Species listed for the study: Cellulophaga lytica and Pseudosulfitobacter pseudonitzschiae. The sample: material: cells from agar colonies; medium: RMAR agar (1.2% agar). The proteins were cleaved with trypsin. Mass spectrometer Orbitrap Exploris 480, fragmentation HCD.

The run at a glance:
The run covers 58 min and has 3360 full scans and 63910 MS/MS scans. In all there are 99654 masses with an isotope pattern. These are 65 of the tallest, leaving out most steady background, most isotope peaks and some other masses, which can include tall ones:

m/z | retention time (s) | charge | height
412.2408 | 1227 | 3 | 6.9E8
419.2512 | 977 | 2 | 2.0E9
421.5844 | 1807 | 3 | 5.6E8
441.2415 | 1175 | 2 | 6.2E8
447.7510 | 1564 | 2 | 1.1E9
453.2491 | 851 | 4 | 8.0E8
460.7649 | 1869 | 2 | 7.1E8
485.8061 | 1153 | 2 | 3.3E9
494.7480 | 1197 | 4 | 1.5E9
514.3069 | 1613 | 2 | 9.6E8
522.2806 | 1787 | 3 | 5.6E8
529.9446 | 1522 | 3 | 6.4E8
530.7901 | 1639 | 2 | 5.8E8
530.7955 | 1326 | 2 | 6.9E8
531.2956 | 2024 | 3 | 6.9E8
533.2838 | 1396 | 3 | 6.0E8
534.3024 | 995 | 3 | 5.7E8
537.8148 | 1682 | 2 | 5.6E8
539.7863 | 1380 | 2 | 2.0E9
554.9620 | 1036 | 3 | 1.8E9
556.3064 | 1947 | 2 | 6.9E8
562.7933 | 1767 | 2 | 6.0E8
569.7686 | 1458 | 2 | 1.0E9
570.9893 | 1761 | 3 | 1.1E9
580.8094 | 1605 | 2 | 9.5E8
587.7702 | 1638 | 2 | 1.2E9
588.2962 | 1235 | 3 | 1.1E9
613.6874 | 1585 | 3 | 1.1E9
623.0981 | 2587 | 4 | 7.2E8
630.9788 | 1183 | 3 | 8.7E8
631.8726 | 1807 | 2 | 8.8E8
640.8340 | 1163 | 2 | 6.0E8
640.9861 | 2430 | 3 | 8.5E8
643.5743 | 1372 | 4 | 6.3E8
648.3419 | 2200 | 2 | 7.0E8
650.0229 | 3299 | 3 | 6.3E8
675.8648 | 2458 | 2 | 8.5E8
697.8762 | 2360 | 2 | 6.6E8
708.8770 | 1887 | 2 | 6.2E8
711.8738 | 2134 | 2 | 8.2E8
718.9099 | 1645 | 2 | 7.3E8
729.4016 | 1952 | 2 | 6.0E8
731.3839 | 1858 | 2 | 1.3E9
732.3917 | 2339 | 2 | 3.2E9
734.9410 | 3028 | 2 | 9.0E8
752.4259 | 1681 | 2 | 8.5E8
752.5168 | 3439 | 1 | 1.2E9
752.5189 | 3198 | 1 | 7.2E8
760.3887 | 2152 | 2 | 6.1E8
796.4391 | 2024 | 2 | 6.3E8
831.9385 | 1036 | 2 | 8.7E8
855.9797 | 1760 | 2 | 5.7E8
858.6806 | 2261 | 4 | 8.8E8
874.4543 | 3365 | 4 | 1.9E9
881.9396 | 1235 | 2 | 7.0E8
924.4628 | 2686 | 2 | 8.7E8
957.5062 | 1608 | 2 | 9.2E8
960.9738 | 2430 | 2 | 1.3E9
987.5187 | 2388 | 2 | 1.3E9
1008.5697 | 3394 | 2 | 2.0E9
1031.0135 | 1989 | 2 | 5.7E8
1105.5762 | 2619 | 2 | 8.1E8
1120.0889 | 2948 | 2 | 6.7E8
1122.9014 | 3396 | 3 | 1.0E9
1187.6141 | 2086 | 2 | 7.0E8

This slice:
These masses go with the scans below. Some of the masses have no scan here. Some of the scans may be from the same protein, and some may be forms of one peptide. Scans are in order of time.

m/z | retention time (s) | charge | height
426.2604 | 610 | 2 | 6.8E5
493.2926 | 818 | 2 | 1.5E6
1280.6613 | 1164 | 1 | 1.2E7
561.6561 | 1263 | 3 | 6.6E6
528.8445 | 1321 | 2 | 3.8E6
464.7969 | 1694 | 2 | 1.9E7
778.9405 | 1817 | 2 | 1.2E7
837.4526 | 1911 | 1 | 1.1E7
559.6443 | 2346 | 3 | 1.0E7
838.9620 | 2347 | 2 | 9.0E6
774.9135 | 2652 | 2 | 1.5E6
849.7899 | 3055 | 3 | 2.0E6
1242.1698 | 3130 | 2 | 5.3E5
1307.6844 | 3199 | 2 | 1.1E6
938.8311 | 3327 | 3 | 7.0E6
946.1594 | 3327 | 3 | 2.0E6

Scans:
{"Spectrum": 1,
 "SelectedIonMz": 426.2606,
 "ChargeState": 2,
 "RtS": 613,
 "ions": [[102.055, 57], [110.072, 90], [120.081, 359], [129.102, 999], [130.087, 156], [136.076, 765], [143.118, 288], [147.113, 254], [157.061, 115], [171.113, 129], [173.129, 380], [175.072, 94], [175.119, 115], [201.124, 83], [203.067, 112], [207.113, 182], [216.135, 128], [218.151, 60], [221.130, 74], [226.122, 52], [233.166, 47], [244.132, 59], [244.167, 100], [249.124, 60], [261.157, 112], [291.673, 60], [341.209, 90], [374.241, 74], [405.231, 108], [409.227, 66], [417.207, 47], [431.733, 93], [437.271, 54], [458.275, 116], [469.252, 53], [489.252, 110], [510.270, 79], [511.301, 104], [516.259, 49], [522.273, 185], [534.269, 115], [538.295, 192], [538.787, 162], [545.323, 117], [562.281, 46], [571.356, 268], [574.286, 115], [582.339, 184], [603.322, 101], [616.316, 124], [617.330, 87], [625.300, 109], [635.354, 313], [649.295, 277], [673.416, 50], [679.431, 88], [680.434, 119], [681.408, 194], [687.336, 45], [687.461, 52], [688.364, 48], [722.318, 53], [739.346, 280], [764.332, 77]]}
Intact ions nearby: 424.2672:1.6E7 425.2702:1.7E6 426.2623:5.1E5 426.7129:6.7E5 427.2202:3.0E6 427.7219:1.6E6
Match: GLVAHNIK
Confidence: 98%
Protein: Stress responsive alpha-beta barrel domain-containing protein (Celly_0722, F0RBT8)
Fragment ions: Imm-H = 110.07, y1-18 = 129.10, y1-17 = 130.09, a2 = 143.12, y1 = 147.11, b2 = 171.11, y5^2 = 291.67, y6^2 = 341.21, y3 = 374.24, y4 = 511.30, y5 = 582.34, y6 = 681.41
Probable second peptide in the scan: SDDEVMR [z=2] - y1 = 175.12, b2 = 203.07, y3 = 405.23, y4 = 534.27, y5 = 649.30, y6 = 764.33

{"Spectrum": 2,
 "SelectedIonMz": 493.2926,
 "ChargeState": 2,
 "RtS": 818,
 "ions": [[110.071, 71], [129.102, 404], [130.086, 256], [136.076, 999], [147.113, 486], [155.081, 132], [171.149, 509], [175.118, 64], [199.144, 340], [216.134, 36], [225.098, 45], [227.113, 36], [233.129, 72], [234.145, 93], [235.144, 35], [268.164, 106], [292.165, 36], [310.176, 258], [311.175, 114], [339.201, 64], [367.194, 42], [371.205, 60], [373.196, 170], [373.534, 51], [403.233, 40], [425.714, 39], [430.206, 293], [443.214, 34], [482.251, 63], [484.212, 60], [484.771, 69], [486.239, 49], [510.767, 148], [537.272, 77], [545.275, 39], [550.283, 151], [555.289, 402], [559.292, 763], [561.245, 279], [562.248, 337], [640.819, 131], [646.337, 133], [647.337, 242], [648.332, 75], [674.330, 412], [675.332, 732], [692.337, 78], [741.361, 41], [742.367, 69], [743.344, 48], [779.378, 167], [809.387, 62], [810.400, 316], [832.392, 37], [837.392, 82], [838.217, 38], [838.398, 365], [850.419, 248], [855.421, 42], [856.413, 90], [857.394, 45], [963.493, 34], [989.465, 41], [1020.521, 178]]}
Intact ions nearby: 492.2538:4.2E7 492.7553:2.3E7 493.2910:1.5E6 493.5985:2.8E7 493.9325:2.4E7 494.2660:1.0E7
Match: no confident match

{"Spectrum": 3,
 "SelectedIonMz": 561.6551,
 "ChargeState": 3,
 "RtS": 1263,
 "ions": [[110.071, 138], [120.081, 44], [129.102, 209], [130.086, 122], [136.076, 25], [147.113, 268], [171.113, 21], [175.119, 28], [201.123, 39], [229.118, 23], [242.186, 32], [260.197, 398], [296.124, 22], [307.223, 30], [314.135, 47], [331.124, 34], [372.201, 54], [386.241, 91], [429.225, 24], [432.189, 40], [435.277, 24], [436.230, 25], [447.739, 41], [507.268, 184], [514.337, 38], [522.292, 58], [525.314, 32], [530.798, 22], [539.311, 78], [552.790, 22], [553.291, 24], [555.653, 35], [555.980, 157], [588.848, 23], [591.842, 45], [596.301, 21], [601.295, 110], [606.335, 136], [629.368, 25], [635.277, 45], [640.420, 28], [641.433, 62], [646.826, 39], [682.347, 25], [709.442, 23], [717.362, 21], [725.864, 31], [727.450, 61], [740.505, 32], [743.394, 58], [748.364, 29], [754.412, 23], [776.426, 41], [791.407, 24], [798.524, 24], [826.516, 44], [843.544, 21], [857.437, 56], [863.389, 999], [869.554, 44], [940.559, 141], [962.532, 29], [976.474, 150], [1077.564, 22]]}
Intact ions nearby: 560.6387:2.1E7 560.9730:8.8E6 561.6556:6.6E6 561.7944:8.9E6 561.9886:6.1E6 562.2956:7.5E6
Match: RIVVTASVNHVAFNR
Confidence: 99%
Protein: Thioesterase superfamily protein (Celly_1426, F0RHY9)
Fragment ions: Imm-H = 110.07, Imm-F = 120.08, y1 = 175.12, y6^2 = 372.20, y7^2 = 429.23, y3 = 436.23, y4 = 507.27, b10-17^2 = 530.80, b10^2 = 539.31, p-18^3 = 555.65, p-17^3 = 555.98, b11^2 = 588.85, y5 = 606.34, b6 = 640.42, b7-18 = 709.44, b7 = 727.45, y6 = 743.39, a8 = 798.52, b8 = 826.52, y7 = 857.44, b9 = 940.56
Probable second peptide in the scan: KKALTVVEPTDATSATNDVSFDKPAAK [z=5] - y1 = 147.11, y4 = 386.24, y5 = 514.34, b6 = 641.43, b7 = 740.51, y7 = 776.43, y9 = 962.53, y10 = 1077.56

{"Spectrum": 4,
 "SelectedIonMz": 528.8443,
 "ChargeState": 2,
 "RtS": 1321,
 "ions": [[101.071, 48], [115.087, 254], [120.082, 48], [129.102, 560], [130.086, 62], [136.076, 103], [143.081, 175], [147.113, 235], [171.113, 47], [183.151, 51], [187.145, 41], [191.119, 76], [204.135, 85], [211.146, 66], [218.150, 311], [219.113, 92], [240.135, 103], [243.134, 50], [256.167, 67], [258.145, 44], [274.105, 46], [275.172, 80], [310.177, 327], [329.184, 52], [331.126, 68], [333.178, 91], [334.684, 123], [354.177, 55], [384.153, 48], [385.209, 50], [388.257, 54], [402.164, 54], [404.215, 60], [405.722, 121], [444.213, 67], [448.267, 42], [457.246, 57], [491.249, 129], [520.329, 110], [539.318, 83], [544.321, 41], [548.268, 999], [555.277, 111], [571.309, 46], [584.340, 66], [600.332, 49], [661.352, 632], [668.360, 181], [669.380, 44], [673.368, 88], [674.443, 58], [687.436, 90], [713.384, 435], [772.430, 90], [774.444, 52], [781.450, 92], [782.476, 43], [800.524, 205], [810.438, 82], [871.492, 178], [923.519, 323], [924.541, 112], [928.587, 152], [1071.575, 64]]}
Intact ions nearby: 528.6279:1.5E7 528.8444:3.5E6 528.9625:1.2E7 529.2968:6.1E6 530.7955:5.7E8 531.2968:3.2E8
Match: KQLSLVLAGK
Confidence: 90%
Protein: Thioesterase superfamily protein (Celly_1426, F0RHY9)
Fragment ions: Imm-Q = 101.07, y1-18 = 129.10, y1-17 = 130.09, y1 = 147.11, y2 = 204.14, b2-17 = 240.14, y3-17 = 258.15, y3 = 275.17, y4 = 388.26, p-17^2 = 520.33, y7 = 687.44, y8 = 800.52, y9 = 928.59
Probable second peptide in the scan: AALEKAEPLLGSADAK [z=3] - b2 = 143.08, y2 = 218.15, b3 = 256.17, y3 = 333.18, b4 = 385.21, y4 = 404.22, y5 = 491.25, y6 = 548.27, b6 = 584.34, y7 = 661.35, b7 = 713.38, b8 = 810.44, y9 = 871.49, b9 = 923.52, y11 = 1071.58

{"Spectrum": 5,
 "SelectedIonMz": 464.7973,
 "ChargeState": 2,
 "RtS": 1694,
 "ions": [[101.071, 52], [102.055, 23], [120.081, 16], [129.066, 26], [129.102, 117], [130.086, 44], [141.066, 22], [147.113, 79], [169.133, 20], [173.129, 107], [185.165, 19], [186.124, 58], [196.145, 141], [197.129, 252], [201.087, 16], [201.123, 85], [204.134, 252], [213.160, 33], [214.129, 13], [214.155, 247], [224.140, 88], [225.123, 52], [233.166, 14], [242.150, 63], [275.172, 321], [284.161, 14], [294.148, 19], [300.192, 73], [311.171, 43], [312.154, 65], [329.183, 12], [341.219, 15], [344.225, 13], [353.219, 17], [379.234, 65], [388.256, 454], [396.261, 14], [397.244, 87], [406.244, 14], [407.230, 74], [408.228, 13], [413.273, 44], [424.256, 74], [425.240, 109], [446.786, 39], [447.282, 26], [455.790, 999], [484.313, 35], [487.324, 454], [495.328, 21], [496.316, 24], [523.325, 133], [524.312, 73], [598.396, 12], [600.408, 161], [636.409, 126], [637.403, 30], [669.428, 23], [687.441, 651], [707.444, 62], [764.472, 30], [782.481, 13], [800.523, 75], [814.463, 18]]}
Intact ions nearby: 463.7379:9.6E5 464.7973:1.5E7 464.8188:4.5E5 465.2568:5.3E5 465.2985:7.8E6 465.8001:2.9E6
Against scan 4, the neutral mass is about 128.09 Da lighter. The peaks in common include scan 4's y1, y2, y3, y4, y7 and y8.
Match: QLSLVLAGK
Confidence: 99%
Protein: Thioesterase superfamily protein (Celly_1426, F0RHY9)
Fragment ions: a1 = 101.07, int AG = 129.07, y1-18 = 129.10, y1-17 = 130.09, y1 = 147.11, int LS-28 = 173.13, int LV-28 = 185.17, y2-18 = 186.12, int LS = 201.12, y2 = 204.13, int LV = 213.16, a2 = 214.16, b2-18 = 224.14, b2-17 = 225.12, b2 = 242.15, y3 = 275.17, int SLV = 300.19, b3-18 = 311.17, b3-17 = 312.15, b3 = 329.18, int VLAG = 341.22, y7^2 = 344.23, y4 = 388.26, int LSLV = 413.27, b4-18 = 424.26, b4-17 = 425.24, p-18^2 = 455.79, y5 = 487.32, b5-18 = 523.33, b5-17 = 524.31, y6 = 600.41, b6-18 = 636.41, y7-18 = 669.43, y7 = 687.44, b7-18 = 707.44, b8-18 = 764.47, b8 = 782.48, y8 = 800.52

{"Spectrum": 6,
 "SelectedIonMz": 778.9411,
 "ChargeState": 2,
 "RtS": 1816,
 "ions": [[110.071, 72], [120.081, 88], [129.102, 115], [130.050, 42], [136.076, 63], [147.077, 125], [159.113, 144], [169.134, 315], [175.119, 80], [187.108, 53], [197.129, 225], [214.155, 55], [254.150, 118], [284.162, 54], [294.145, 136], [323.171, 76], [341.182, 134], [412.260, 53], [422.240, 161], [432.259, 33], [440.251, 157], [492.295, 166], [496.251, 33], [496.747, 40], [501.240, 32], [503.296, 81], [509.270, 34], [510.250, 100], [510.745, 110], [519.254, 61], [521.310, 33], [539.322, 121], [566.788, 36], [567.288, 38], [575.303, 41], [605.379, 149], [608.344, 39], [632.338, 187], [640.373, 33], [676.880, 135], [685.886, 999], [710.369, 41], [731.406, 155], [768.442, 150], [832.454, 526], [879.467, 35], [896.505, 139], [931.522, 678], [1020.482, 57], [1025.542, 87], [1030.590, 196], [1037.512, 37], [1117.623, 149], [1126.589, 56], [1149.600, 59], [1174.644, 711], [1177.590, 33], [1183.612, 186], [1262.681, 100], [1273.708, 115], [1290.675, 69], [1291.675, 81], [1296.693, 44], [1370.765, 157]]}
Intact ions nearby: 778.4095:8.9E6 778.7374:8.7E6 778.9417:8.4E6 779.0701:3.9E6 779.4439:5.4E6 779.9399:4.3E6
Match: SVPVGSVVTVEAAVSR
Confidence: 99%
Protein: Thioesterase superfamily protein (Celly_1426, F0RHY9)
Fragment ions: a2 = 159.11, int VP-28 = 169.13, y1 = 175.12, b2 = 187.11, int VP = 197.13, int PVG = 254.15, b3 = 284.16, int PVGS = 341.18, b5-18 = 422.24, y4 = 432.26, b5 = 440.25, y5 = 503.30, b6-18 = 509.27, int PVGSVV = 539.32, b7-18 = 608.34, y6 = 632.34, y14-18^2 = 676.88, y14^2 = 685.89, y7 = 731.41, y8 = 832.45, y9 = 931.52, y10 = 1030.59, y11 = 1117.62, y12 = 1174.64, y13 = 1273.71, y14 = 1370.77
Probable second peptide in the scan: QLKDGHATGEIGTEQYIGFLR [z=3] - y4 = 492.30, y5 = 605.38, y6 = 768.44, y7 = 896.51, y8 = 1025.54, y9 = 1126.59, y10 = 1183.61, y11 = 1296.69

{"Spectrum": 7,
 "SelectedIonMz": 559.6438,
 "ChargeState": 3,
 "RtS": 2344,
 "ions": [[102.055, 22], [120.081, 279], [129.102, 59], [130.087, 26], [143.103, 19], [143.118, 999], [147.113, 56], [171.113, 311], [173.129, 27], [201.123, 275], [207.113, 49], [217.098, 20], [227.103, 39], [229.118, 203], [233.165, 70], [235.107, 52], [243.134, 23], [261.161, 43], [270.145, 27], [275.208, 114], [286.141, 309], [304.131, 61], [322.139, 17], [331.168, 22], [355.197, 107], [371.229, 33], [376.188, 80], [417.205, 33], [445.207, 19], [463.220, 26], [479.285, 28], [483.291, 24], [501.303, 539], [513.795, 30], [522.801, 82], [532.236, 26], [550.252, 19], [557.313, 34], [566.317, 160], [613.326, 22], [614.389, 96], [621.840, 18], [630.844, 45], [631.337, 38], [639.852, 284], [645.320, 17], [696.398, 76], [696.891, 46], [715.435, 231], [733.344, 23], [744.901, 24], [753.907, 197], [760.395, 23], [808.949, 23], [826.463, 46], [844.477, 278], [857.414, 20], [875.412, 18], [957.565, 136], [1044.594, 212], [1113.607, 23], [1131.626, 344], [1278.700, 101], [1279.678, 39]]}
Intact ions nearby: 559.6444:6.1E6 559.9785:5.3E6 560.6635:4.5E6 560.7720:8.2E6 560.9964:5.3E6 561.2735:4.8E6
Match: GLDLFSSLETLPEKK
Confidence: 99%
Protein: Methyltransferase type 12 (Celly_1330, F0RHB6)
Fragment ions: Imm-E = 102.06, Imm-F = 120.08, y1-18 = 129.10, y1-17 = 130.09, a2 = 143.12, y1 = 147.11, b2 = 171.11, int SL-28 = 173.13, int SL = 201.12, int FS-28 = 207.11, int FS-18 = 217.10, int PE = 227.10, int LD = 229.12, int LF-28 = 233.17, int FS = 235.11, int LE = 243.13, int LF = 261.16, y2 = 275.21, b3 = 286.14, int FSS-18 = 304.13, int FSS = 322.14, int PEK = 355.20, int DLF = 376.19, int DLFS = 463.22, y8^2 = 479.29, y4-18 = 483.29, y4 = 501.30, y9-18^2 = 513.80, y9^2 = 522.80, y10-18^2 = 557.31, y10^2 = 566.32, y5 = 614.39, y11-18^2 = 630.84, y11-17^2 = 631.34, y11^2 = 639.85, y12^2 = 696.40, y6 = 715.44, y13-18^2 = 744.90, y13^2 = 753.91, y7-18 = 826.46, y7 = 844.48, y8 = 957.57, y9 = 1044.59, y10-18 = 1113.61, y10 = 1131.63, y11 = 1278.70

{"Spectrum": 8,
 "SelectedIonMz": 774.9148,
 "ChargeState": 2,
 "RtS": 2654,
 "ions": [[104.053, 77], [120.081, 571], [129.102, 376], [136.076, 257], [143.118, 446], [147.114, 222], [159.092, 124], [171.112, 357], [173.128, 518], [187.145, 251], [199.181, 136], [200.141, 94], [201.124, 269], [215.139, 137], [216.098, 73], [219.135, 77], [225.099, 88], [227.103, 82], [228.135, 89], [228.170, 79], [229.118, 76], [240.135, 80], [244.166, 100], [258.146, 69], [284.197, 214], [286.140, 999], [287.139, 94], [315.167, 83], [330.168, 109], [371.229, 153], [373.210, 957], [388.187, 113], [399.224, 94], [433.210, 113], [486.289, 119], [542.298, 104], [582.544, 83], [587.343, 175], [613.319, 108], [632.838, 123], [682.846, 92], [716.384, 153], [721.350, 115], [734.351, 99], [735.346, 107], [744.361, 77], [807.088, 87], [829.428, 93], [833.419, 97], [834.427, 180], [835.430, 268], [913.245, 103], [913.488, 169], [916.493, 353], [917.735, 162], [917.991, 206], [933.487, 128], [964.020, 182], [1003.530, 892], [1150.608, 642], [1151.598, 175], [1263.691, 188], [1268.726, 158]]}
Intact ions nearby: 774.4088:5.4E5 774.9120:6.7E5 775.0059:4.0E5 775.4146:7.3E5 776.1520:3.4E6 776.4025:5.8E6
Against scan 7, the neutral mass is about 128.09 Da lighter. Shared peaks include that scan's b2, b3 and y1. Shifted by that mass: that scan's y4 to 373.21 (y3 here), y5 to 486.29 (y4 here), y6 to 587.34 (y5 here), y7 to 716.38 (y6 here), y9 to 916.49 (y8 here).
Match: GLDLFSSLETLPEK
Confidence: 99%
Protein: Methyltransferase type 12 (Celly_1330, F0RHB6)
Fragment ions: Imm-F = 120.08, y1-18 = 129.10, a2 = 143.12, y1 = 147.11, b2 = 171.11, int SL-28 = 173.13, int TL-28 = 187.15, int SL = 201.12, int TL = 215.14, int PE = 227.10, int LD = 229.12, a3 = 258.15, b3 = 286.14, int SLE = 330.17, a4 = 371.23, y3 = 373.21, b4 = 399.22, y4 = 486.29, y5 = 587.34, y6 = 716.38, y8 = 916.49, y9 = 1003.53, y10 = 1150.61, y11 = 1263.69

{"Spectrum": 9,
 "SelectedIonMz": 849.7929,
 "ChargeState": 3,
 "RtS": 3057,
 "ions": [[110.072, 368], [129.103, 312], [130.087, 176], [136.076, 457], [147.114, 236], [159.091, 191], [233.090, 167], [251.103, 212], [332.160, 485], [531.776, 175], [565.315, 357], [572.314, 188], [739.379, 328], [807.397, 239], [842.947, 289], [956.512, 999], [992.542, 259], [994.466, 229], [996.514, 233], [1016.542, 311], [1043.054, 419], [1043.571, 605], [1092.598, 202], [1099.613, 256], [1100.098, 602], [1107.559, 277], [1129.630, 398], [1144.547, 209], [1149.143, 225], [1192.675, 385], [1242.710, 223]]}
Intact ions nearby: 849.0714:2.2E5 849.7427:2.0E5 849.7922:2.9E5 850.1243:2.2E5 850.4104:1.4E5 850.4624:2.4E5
Match: YSVITLWHVLEHLPNLDEQIK
Confidence: 90%
Protein: Methyltransferase type 12 (Celly_1330, F0RHB6)
Fragment ions: Imm-H = 110.07, y1-18 = 129.10, y1-17 = 130.09, Imm-Y = 136.08, y1 = 147.11, Imm-W = 159.09, b2-18 = 233.09, b2 = 251.10, b3-18 = 332.16, y14^2 = 842.95, y8 = 956.51, y16^2 = 992.54, y17^2 = 1043.05, b9 = 1099.61, y19^2 = 1149.14, y20^2 = 1192.68

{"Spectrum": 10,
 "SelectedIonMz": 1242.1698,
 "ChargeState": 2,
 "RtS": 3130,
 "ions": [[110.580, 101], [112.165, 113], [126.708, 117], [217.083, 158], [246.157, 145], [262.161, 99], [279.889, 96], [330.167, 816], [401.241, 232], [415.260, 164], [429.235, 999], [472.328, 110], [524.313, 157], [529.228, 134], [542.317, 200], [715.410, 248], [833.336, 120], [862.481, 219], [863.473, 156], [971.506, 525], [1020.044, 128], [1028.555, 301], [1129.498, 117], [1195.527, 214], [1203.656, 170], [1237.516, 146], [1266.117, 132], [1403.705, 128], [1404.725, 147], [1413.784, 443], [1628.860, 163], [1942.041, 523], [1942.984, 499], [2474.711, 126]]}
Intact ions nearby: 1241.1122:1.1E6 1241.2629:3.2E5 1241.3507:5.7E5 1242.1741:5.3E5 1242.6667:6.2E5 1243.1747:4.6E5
Match: TDLVLPSETNPLNNLFGGELLAR
Confidence: 99%
Protein: Thioesterase superfamily protein (Celly_1426, F0RHY9)
Fragment ions: b2 = 217.08, y2 = 246.16, b3 = 330.17, a4 = 401.24, b4 = 429.24, y4 = 472.33, b5-18 = 524.31, int PSETN = 529.23, b5 = 542.32, y7 = 715.41, y8 = 862.48, y18^2 = 971.51, y11 = 1203.66, y13 = 1413.78, y15 = 1628.86, y18 = 1942.04

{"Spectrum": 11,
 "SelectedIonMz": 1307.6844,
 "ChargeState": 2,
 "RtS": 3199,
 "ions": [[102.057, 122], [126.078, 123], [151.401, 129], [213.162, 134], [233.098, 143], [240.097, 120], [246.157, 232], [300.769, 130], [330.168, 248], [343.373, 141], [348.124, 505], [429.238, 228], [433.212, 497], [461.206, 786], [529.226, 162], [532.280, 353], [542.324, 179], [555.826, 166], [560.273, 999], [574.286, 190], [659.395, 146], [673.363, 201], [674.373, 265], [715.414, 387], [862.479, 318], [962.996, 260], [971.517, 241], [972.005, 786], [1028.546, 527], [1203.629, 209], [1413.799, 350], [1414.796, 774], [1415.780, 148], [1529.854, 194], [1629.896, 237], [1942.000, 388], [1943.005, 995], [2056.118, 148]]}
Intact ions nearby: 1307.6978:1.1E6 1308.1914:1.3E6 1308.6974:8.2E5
Against scan 10, the neutral mass is about 131.03 Da heavier. Recurring here: scan 10's y2, y7, y8, y11, y13, y18 and y18^2. Shifted by that mass: that scan's b3 to 461.21 (b4 here), b4 to 560.27 (b5 here), b5 to 673.36 (b6 here).
Match: MTDLVLPSETNPLNNLFGGELLAR
Confidence: 90%
Protein: Thioesterase superfamily protein (Celly_1426, F0RHY9)
Fragment ions: int LV = 213.16, b2 = 233.10, y2 = 246.16, int TDL = 330.17, b3 = 348.12, int TDLV = 429.24, a4 = 433.21, b4 = 461.21, int PSETN = 529.23, a5 = 532.28, b5 = 560.27, b6 = 673.36, y7 = 715.41, y8 = 862.48, y18-17^2 = 963.00, y18^2 = 971.52, y11 = 1203.63, y13 = 1413.80, y18 = 1942.00

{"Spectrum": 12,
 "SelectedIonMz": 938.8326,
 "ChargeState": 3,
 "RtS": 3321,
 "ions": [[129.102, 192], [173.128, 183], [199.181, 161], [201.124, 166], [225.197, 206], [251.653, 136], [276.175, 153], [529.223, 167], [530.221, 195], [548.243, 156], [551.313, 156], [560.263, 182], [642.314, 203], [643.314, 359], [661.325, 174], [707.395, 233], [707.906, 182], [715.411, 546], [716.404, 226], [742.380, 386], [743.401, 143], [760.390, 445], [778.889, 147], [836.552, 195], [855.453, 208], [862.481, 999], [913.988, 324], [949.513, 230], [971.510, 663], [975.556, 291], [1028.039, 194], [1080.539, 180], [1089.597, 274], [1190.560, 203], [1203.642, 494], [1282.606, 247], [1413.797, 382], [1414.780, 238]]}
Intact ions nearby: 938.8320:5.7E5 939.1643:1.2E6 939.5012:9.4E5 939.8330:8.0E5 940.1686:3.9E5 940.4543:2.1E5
Relative to scan 11, this peptide measures about 200.12 Da heavier. Recurring here: that scan's y7, y8, y11, y13 and y18^2. Moved by the same mass: scan 11's b3 to 548.24 (b5 here), b4 to 661.33 (b6 here), b5 to 760.39 (b7 here).
Match: TVMTDLVLPSETNPLNNLFGGELLAR
Confidence: 90%
Protein: Thioesterase superfamily protein (Celly_1426, F0RHY9)
Fragment ions: a2 = 173.13, b2 = 201.12, int PSETN = 529.22, b5-18 = 530.22, b5 = 548.24, b6-18 = 643.31, b6 = 661.33, y13^2 = 707.40, y7 = 715.41, b7-18 = 742.38, b7 = 760.39, b8-18 = 855.45, y8 = 862.48, y17-18^2 = 913.99, y18^2 = 971.51, y9 = 975.56, y19^2 = 1028.04, y10 = 1089.60, y11 = 1203.64, y13 = 1413.80

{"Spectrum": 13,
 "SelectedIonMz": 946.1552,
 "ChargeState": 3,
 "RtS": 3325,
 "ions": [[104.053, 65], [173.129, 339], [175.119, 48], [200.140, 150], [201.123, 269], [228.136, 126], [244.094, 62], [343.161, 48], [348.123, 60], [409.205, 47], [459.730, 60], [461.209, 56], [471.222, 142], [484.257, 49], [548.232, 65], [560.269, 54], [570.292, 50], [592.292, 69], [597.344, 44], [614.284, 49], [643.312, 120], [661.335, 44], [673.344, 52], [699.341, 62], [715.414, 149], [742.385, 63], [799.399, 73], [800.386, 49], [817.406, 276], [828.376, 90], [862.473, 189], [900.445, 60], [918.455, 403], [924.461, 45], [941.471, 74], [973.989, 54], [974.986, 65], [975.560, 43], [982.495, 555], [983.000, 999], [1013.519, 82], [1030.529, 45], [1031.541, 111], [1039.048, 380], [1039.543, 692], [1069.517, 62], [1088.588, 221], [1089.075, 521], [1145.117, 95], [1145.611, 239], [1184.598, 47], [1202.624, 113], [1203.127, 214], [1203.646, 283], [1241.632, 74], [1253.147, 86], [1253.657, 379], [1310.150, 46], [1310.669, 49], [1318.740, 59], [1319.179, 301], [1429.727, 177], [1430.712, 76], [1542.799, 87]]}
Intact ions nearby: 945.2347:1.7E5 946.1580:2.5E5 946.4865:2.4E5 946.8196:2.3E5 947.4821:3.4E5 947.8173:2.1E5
Match: TVMTDLVLPSETNPLNNLFGGELLAR with a sodium ion in place of a proton (+21.982 Da); the site is not settled
Confidence: 40%
Protein: Thioesterase superfamily protein (Celly_1426, F0RHY9), if the peptide is right
Fragment ions: Imm-M = 104.05, a2 = 173.13, y1 = 175.12, int LN-28 = 200.14, b2 = 201.12, int LN = 228.14, int GGE = 244.09, int MTD = 348.12, int MTDL = 461.21, b5 = 548.23, b6-18 = 643.31, y7 = 715.41, b7-18 = 742.39, y8 = 862.47, y18-17^2 = 973.99, y9 = 975.56, y18^2 = 982.50, y18^2 isotope = 983.00, y19-17^2 = 1030.53, y19^2 = 1039.05, b10-18 = 1039.54, y20^2 = 1088.59, y21^2 = 1145.12, y21^2 isotope = 1145.61, y22^2 = 1202.62, y22^2 isotope = 1203.13, y11 = 1203.65, y23^2 = 1253.15, y24-17^2 = 1310.15

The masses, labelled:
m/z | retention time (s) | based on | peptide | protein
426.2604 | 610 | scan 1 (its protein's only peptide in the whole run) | GLVAHNIK | Stress responsive alpha-beta barrel domain-containing protein (F0RBT8) (rests on one peptide)
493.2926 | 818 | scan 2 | unknown | -
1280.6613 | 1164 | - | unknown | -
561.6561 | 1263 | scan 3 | RIVVTASVNHVAFNR | Thioesterase superfamily protein (F0RHY9)
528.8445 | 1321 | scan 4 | KQLSLVLAGK | Thioesterase superfamily protein (F0RHY9)
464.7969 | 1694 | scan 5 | QLSLVLAGK | Thioesterase superfamily protein (F0RHY9)
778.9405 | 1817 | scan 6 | SVPVGSVVTVEAAVSR | Thioesterase superfamily protein (F0RHY9)
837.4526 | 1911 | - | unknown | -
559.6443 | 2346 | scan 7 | GLDLFSSLETLPEKK | Methyltransferase type 12 (F0RHB6)
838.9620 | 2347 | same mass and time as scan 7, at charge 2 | GLDLFSSLETLPEKK | Methyltransferase type 12 (F0RHB6)
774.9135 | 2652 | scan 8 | GLDLFSSLETLPEK | Methyltransferase type 12 (F0RHB6)
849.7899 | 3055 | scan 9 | YSVITLWHVLEHLPNLDEQIK | Methyltransferase type 12 (F0RHB6)
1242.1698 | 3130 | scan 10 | TDLVLPSETNPLNNLFGGELLAR | Thioesterase superfamily protein (F0RHY9)
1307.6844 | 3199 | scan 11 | MTDLVLPSETNPLNNLFGGELLAR | Thioesterase superfamily protein (F0RHY9)
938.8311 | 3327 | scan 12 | TVMTDLVLPSETNPLNNLFGGELLAR | Thioesterase superfamily protein (F0RHY9)
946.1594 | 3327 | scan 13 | TVMTDLVLPSETNPLNNLFGGELLAR + a sodium ion in place of a proton (+21.982 Da) (site open) (only a guess) | Thioesterase superfamily protein (F0RHY9), if the peptide is right

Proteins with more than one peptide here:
- Scans 3, 4, 5, 6, 10, 11 and 12: 7 peptides of Thioesterase superfamily protein (Celly_1426, F0RHY9). These scans cover residues 9-34, 49-79 and 144-153 of its 169 residues. Scan 13 may belong here too.
- Scans 7, 8 and 9: 3 peptides of Methyltransferase type 12 (Celly_1330, F0RHB6). These scans cover residues 124-159 of its 275 residues.